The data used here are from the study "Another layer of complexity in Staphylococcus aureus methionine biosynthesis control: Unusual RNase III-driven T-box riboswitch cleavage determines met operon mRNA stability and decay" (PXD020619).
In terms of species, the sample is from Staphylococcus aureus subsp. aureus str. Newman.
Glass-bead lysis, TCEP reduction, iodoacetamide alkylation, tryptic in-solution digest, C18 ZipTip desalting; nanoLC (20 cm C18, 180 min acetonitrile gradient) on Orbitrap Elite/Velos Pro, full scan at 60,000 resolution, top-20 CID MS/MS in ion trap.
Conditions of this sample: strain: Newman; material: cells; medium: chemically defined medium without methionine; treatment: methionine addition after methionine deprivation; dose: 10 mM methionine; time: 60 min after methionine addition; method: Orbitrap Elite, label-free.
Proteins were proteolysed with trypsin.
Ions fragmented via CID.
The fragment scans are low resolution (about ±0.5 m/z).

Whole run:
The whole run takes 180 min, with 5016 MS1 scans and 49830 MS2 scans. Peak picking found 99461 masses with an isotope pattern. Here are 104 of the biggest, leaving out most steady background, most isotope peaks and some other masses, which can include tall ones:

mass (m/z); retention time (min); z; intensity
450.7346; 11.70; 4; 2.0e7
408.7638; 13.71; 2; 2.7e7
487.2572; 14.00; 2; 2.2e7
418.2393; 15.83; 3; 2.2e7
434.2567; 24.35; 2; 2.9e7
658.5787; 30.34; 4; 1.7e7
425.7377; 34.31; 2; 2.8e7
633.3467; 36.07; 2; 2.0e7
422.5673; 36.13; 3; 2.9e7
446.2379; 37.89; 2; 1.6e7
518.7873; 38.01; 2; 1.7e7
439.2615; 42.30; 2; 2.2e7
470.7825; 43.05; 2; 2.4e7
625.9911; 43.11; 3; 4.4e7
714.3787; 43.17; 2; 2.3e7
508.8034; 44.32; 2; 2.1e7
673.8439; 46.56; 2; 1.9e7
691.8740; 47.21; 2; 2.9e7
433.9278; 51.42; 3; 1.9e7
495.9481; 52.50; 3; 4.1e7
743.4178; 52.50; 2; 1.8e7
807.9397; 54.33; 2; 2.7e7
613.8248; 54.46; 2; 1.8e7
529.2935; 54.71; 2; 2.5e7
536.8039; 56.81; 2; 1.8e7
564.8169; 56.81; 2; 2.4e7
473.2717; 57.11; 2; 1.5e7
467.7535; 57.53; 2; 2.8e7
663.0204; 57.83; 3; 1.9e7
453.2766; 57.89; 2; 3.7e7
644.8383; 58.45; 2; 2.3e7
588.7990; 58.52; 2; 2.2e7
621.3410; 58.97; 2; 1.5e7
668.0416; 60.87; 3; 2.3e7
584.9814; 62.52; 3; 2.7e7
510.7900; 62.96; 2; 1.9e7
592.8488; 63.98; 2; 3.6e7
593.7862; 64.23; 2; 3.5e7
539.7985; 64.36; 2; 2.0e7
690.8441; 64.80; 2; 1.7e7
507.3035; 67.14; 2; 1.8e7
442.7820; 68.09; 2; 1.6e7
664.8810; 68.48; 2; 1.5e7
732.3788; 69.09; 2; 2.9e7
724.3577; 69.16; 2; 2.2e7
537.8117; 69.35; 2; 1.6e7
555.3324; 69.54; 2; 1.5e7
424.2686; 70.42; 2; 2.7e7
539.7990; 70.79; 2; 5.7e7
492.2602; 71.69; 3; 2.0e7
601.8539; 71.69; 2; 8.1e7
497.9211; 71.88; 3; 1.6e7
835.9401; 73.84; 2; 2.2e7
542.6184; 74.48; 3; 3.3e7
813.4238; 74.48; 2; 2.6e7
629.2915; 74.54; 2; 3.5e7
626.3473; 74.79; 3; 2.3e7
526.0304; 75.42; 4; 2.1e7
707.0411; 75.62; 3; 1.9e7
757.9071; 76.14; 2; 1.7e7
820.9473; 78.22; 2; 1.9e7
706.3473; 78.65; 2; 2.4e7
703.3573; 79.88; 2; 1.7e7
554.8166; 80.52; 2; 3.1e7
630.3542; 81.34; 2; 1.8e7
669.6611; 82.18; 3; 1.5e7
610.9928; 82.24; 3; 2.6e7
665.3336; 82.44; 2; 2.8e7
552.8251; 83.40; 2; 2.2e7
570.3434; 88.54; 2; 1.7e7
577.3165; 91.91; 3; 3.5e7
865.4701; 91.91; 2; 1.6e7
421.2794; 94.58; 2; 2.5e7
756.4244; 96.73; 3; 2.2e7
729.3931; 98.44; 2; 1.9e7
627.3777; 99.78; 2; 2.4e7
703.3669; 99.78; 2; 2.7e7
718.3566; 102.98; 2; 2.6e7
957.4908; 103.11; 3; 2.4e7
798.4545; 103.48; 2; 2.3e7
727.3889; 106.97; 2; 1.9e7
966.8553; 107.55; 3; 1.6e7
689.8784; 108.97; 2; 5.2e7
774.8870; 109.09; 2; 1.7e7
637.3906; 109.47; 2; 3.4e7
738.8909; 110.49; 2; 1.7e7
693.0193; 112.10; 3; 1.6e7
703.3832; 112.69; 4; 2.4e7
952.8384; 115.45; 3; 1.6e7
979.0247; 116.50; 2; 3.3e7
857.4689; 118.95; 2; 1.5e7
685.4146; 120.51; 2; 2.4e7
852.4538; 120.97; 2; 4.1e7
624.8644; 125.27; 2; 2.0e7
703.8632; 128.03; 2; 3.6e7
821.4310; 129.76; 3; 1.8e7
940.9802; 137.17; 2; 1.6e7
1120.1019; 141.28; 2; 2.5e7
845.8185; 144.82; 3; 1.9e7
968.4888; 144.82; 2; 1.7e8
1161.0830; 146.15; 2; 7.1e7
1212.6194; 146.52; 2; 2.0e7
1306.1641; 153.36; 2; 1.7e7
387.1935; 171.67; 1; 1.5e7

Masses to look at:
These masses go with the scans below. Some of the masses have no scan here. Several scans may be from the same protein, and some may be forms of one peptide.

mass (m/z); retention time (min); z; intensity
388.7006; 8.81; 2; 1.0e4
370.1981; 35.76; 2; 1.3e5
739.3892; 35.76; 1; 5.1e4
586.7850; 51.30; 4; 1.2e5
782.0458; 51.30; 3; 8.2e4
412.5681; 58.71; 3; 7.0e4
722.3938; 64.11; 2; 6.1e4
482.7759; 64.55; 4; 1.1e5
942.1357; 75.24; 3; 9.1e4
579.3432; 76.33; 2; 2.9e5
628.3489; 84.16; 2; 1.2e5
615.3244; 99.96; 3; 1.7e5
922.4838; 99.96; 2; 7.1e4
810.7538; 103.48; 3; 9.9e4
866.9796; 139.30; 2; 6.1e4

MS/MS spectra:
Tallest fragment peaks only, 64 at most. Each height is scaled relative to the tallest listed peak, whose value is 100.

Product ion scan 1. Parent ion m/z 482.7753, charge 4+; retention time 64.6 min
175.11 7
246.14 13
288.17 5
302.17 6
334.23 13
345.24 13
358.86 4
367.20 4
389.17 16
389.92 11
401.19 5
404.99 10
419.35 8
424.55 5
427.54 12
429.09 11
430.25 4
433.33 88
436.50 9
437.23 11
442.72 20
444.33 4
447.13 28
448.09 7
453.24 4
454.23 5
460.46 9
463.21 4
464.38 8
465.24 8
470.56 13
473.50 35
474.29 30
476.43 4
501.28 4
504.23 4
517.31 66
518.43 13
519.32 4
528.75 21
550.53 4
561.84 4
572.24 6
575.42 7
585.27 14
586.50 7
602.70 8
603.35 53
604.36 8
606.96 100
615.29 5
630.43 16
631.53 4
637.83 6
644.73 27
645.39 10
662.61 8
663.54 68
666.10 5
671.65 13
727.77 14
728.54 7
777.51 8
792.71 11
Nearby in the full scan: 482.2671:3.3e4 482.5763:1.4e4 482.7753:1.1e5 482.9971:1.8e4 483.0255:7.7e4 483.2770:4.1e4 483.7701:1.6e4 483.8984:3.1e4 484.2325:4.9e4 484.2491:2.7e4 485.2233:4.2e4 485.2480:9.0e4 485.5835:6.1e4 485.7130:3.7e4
Fragment annotation: no assignments
Matches: no reliable match

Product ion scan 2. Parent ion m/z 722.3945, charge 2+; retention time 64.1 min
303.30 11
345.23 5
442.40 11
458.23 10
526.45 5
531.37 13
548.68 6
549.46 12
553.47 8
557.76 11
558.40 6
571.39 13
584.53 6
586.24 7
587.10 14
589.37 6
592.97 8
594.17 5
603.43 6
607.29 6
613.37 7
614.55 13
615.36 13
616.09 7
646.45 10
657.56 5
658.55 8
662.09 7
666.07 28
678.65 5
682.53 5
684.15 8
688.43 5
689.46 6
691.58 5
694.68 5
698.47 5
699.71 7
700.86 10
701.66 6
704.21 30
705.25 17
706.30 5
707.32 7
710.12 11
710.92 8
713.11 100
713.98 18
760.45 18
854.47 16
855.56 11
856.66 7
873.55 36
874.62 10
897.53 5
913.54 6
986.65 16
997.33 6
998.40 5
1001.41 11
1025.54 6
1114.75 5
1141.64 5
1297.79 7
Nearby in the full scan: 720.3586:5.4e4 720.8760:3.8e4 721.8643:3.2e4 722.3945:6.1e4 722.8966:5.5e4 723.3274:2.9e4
Fragment annotation: 713.11 [precursor-H2O++] | 873.55 [y7+] | 666.07 [y11++] | 760.45 [y6+] | 986.65 [y8+] | 615.36 [y10++] | 531.37 [y4+] | 571.39 [b5+] | 557.76 [y9++] | 303.30 [y2+] | 458.23 [b4+] | 646.45 [y5+] | 874.62 [y7+ 13C] | 553.47 [b5-H2O+] | 1297.79 [b11+] | 913.54 [b8+] | 1141.64 [b10+] | 1114.75 [y9+]
Matches:
1) ITDQILNDIDRK (prob. 99%)

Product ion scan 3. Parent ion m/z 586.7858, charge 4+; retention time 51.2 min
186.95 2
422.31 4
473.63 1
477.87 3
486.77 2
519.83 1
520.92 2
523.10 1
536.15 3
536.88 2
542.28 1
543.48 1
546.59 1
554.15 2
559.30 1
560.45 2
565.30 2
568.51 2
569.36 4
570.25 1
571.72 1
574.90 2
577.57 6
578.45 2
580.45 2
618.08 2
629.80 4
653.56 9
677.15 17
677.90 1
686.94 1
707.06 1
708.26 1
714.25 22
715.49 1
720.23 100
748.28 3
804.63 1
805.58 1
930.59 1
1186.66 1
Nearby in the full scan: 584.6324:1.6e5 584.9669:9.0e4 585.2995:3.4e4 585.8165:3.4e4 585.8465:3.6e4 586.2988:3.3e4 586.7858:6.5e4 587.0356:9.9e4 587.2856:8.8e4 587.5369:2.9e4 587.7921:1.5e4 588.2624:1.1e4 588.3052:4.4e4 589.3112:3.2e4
Fragment annotation: 720.23 [y19+++] | 714.25 [y19-H2O+++] | 677.15 [y18+++] | 653.56 [y17+++] | 422.31 [y7++] | 569.36 [b6-H2O+] | 186.95 [b2+] | 618.08 [y10++] | 486.77 [y8++] | 570.25 [b6-H2O+ 13C]
Matches:
1) SVEAAEVVHSTFDEPPEHHVK (prob. 90%)

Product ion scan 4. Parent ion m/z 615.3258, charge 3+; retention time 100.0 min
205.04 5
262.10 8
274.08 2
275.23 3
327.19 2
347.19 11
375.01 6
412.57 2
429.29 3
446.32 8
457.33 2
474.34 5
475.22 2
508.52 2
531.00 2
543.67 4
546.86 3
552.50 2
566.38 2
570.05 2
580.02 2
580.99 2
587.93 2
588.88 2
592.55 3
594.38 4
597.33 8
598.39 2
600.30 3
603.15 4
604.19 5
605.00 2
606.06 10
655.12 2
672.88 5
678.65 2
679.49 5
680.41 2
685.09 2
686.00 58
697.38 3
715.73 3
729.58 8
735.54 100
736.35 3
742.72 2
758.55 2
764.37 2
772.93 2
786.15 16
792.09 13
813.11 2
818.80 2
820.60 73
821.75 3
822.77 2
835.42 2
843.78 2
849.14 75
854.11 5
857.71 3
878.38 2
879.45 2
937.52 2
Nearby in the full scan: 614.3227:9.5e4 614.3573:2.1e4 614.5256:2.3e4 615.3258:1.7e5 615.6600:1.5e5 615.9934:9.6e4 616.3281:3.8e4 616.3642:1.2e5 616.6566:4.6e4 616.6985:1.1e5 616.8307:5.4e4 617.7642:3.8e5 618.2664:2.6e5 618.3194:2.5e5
Fragment annotation: 735.54 [y13++] | 849.14 [y16++] | 820.60 [y15++] | 686.00 [y12++] | 792.09 [y14++] | 347.19 [a4+] | 446.32 [a5+] | 262.10 [b3+] | 474.34 [b5+] | 604.19 [y11++] | 205.04 [b2+] | 546.86 [y10++] | 275.23 [y2+] | 475.22 [b5+ 13C]
Matches:
1) FGGLVYDTLGFNAVDKK (prob. 99%)

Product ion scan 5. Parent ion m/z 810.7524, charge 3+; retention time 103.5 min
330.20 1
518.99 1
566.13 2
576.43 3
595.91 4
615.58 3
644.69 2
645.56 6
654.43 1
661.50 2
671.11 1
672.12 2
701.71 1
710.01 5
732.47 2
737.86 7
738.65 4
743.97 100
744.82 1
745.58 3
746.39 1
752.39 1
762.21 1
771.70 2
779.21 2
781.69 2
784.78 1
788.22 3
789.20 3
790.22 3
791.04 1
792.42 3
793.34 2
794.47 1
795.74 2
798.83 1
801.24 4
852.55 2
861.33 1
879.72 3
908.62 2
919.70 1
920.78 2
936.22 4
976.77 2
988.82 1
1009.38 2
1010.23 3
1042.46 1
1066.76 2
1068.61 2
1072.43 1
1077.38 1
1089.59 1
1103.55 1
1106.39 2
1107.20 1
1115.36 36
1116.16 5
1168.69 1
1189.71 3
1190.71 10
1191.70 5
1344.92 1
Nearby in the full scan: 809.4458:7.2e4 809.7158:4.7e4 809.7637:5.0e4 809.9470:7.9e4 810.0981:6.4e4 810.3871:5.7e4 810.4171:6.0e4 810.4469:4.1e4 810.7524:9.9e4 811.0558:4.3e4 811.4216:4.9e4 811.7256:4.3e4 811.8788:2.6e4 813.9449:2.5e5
Fragment annotation: 743.97 [y19+++] | 1115.36 [y19++] | 936.22 [y16++] | 879.72 [y15++] | 576.43 [y10++] | 745.58 [y7+] | 908.62 [y8+] | 1066.76 [y18++] | 746.39 [y7+ 13C]
Matches:
1) SLPNFLESFKDDKYTNVGNLK at M+1 (prob. 98%)

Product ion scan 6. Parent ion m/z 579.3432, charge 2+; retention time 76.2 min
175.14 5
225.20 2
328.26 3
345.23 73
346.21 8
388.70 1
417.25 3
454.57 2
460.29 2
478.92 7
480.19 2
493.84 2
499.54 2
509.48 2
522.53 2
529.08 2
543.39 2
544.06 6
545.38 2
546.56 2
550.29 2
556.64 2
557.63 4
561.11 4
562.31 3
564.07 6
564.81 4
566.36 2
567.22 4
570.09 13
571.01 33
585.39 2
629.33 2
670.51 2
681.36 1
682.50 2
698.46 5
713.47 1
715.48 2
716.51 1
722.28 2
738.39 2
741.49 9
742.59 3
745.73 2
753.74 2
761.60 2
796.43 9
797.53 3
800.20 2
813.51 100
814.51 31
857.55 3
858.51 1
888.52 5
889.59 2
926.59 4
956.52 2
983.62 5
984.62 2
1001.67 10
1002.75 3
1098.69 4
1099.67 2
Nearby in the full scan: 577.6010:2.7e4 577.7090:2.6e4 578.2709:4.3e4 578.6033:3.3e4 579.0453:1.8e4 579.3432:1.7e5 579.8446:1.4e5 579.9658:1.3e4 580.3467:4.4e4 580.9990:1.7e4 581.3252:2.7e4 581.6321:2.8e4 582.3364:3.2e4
Fragment annotation: 813.51 [b7+] | 345.23 [y3+] | 814.51 [b7+ 13C] | 570.09 [precursor-H2O++] | 1001.67 [y9+] | 741.49 [y7+] | 796.43 [b7-NH3+] | 698.46 [b6+] | 175.14 [y1+] | 888.52 [y8+] | 926.59 [b8+] | 742.59 [y7+ 13C] | 1002.75 [y9+ 13C] | 417.25 [b3+] | 328.26 [y3-NH3+] | 797.53 [b7-NH3+ 13C] | 670.51 [a6+] | 460.29 [y4+] | 585.39 [b5+] | 889.59 [y8+ 13C]
Matches:
1) RIFPAIDIGR (prob. 99%)

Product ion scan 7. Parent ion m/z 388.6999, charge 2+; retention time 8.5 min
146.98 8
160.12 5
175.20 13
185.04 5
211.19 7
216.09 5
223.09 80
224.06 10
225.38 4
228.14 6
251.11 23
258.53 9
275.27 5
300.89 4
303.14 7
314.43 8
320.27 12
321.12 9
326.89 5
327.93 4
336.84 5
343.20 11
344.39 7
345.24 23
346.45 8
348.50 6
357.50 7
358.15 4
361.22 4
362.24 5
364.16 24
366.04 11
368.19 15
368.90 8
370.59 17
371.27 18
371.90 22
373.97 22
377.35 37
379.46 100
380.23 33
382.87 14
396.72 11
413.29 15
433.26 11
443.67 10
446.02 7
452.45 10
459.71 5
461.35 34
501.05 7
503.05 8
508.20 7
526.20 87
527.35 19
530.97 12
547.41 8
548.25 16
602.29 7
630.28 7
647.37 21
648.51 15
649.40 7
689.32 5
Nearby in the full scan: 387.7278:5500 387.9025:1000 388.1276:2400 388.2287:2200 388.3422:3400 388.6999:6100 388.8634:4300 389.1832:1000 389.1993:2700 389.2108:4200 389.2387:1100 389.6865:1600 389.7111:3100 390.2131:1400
Fragment annotation: no assignments
Matches: none found

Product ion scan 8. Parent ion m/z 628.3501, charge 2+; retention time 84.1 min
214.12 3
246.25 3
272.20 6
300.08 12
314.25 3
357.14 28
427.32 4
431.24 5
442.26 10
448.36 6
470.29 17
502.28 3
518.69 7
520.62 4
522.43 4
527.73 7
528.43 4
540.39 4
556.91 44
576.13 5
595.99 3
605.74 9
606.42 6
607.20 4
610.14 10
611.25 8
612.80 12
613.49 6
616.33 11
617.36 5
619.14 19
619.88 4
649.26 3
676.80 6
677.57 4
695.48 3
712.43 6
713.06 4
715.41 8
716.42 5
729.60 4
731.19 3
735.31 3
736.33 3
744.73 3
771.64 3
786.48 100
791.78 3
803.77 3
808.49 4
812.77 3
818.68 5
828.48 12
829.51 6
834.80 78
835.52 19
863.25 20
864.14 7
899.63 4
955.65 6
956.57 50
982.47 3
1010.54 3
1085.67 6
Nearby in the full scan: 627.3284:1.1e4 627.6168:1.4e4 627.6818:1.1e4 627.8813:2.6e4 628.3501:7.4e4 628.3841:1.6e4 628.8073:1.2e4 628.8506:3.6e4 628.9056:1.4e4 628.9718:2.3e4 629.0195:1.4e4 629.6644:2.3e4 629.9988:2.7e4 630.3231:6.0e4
Fragment annotation: no assignments
Matches: unidentified

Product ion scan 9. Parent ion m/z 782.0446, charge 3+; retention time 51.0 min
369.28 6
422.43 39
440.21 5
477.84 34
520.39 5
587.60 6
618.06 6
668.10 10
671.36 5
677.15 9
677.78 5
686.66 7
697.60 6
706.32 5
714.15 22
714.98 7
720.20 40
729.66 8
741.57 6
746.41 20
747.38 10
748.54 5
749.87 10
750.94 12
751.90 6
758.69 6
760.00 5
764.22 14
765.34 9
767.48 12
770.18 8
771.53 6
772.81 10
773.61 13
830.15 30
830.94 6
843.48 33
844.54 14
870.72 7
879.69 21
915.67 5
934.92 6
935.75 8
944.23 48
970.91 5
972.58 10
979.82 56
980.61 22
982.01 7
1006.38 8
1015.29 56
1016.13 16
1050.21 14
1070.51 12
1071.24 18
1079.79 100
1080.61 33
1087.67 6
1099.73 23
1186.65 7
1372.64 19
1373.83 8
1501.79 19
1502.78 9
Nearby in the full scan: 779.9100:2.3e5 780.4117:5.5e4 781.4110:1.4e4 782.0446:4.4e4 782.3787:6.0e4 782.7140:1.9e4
The same neutral mass as scan 3, in a different charge state and at about the same time. The peaks in common include that scan's y7++, y10++, y18+++ and y19+++.
Fragment annotation: 1079.79 [y19++] | 979.82 [y17++] | 1015.29 [y18++] | 944.23 [y16++] | 720.20 [y19+++] | 422.43 [y7++] | 843.48 [y7+] | 830.15 [y14++] | 1099.73 [b20++] | 879.69 [y15++] | 746.41 [y6+] | 1372.64 [b13+] | 1501.79 [b14+] | 1050.21 [b19++] | 844.54 [y7+ 13C] | 1070.51 [y9-NH3+ or y19-H2O++] | 767.48 [b8-H2O+] | 972.58 [y8+] | 668.10 [y11++ or b7-H2O+] | 747.38 [y6+ 13C] | 1502.78 [b14+ 13C] | 677.15 [y18+++] | 1373.83 [b13+ 13C] | 1087.67 [y9+] | 618.06 [y10++] | 369.28 [b4-H2O+] | 934.92 [y16-H2O++] | 771.53 [y13-H2O++] | 520.39 [y4+]
Matches:
1) SVEAAEVVHSTFDEPPEHHVK (prob. 99%)

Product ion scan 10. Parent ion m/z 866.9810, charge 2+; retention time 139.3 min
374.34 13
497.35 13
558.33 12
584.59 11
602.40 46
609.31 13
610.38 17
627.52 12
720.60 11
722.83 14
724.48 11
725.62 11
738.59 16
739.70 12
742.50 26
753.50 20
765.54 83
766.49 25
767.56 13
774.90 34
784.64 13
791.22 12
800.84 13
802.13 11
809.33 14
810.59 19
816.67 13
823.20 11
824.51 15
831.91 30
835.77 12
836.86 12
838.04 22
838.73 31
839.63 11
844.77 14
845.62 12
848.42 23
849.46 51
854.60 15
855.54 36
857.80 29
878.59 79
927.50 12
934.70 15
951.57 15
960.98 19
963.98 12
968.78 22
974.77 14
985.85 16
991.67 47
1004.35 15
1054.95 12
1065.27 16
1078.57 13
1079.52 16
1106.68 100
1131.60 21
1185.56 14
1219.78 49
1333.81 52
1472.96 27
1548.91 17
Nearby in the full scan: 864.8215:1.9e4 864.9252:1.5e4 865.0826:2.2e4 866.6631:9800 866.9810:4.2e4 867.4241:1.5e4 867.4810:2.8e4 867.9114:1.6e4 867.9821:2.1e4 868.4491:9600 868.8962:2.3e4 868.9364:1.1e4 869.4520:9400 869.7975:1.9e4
Fragment annotation: 1106.68 [y9+] | 765.54 [y6+] | 878.59 [y7+] | 1333.81 [y11+] | 1219.78 [y10+] | 991.67 [y8+] | 602.40 [y5+] | 855.54 [b8+] | 774.90 [y13++] | 1472.96 [b13+] | 742.50 [b7+] | 766.49 [y6+ 13C] | 1131.60 [b10+] | 610.38 [b6-NH3+] | 1548.91 [y13+] | 951.57 [b9-NH3+] | 497.35 [b5-NH3+] | 374.34 [y3+] | 627.52 [b6+] | 724.48 [b7-H2O+]
Matches:
1) AISQNLDILYDLINK (prob. 99%)

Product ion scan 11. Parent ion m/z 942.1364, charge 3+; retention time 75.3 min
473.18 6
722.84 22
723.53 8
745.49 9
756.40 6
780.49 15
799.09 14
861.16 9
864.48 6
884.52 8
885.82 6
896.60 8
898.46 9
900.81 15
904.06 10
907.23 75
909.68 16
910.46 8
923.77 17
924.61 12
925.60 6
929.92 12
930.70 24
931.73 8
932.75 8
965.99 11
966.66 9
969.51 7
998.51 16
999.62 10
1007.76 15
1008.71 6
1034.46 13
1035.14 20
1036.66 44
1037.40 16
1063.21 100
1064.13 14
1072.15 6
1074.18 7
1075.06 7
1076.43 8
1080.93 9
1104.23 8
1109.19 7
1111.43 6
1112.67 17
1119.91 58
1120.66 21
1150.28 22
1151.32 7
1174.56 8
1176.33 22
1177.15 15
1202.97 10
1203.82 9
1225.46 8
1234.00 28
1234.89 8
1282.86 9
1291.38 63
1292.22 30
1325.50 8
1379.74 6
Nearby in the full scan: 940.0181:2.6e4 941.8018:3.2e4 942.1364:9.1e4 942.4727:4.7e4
Fragment annotation: 1063.21 [y18++] | 1291.38 [y22++] | 1119.91 [y19++] | 1234.00 [y21++] | 722.84 [y12++ or b19+++] | 1176.33 [y20++] | 909.68 [y15++] | 780.49 [y13++] | 1034.46 [y17++] | 965.99 [y16++] | 904.06 [y23+++] | 745.49 [y6+] | 1174.56 [y10+] | 1379.74 [b12+] | 473.18 [b4+] | 756.40 [b7+]
Matches:
1) NKDDIIGHIEEDRNSNVESIQIER at M+1 (prob. 99%)

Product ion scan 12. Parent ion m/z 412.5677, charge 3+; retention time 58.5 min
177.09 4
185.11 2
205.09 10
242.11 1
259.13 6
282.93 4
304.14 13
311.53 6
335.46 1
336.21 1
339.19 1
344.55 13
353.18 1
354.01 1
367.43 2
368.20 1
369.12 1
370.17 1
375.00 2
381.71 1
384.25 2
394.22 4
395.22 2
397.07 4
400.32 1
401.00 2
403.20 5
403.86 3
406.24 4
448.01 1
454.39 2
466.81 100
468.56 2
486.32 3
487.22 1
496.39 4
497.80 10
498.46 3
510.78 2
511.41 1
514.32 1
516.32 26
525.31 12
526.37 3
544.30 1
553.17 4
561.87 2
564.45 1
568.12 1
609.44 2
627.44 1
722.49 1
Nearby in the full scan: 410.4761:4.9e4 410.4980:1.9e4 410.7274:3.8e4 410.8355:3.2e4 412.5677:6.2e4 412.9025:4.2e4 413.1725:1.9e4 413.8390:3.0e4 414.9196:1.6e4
Fragment annotation: 466.81 [y8++ or b9++] | 516.32 [y9++] | 344.55 [y9+++] | 304.14 [y2+ or b3+] | 205.09 [b2+] | 177.09 [a2+]
Matches:
1) GFVPIIAHPER (prob. 99%)

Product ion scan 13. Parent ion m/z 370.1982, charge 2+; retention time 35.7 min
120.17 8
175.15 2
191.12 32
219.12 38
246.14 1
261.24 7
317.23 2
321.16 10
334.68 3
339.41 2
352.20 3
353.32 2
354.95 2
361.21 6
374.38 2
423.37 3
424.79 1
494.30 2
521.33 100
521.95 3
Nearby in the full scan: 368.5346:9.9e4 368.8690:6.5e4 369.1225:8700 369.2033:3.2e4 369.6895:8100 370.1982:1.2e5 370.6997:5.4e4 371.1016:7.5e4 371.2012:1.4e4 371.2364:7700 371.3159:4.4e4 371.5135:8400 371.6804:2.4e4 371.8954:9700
Fragment annotation: 521.33 [y5+] | 219.12 [b2+] | 191.12 [a2+] | 120.17 [Imm-F] | 261.24 [y5++] | 361.21 [precursor-H2O++] | 334.68 [y6++] | 423.37 [b4+] | 317.23 [y3+] | 494.30 [b5+] | 175.15 [y1+] | 246.14 [y2+]
Matches:
1) AFFGAAR (prob. 99%)

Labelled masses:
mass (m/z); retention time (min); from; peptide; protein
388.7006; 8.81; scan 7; not assigned; -
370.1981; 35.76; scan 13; AFFGAAR; rho
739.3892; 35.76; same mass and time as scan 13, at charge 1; AFFGAAR; rho
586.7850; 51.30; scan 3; SVEAAEVVHSTFDEPPEHHVK; rho
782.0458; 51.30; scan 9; SVEAAEVVHSTFDEPPEHHVK; rho
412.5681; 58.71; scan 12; GFVPIIAHPER; Tyrosine-protein phosphatase (A0A641A8Q6)
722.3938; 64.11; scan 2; ITDQILNDIDRK; Tyrosine-protein phosphatase (A0A641A8Q6)
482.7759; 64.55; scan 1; not assigned; -
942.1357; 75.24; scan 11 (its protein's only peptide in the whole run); NKDDIIGHIEEDRNSNVESIQIER at M+1; Chromosome partioning ParB family protein (A0A0H3KJC5) (rests on one peptide)
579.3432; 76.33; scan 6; RIFPAIDIGR; rho
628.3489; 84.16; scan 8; not assigned; -
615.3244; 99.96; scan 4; FGGLVYDTLGFNAVDKK; Ferrichrome ABC transporter lipoprotein (A0A0H3KF36)
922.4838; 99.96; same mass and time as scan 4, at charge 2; FGGLVYDTLGFNAVDKK; Ferrichrome ABC transporter lipoprotein (A0A0H3KF36)
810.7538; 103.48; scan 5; SLPNFLESFKDDKYTNVGNLK at M+1; Ferrichrome ABC transporter lipoprotein (A0A0H3KF36)
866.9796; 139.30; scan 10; AISQNLDILYDLINK; Tyrosine-protein phosphatase (A0A641A8Q6)

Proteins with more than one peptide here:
- Scans 2, 10 and 12: 3 peptides of Tyrosine-protein phosphatase (D7S40_06110, A0A641A8Q6). These scans cover residues 83-94, 129-139 and 142-156 of its 254 residues.
- Scans 3, 6, 9 and 13: 3 peptides of Transcription termination factor Rho (rho, A0A0H3KHZ8). These scans cover residues 230-250, 308-314 and 362-371 of its 438 residues.
- Scans 4 and 5: 2 peptides of Ferrichrome ABC transporter lipoprotein (NWMN_0705, A0A0H3KF36). These scans cover residues 104-124 and 238-254 of its 342 residues.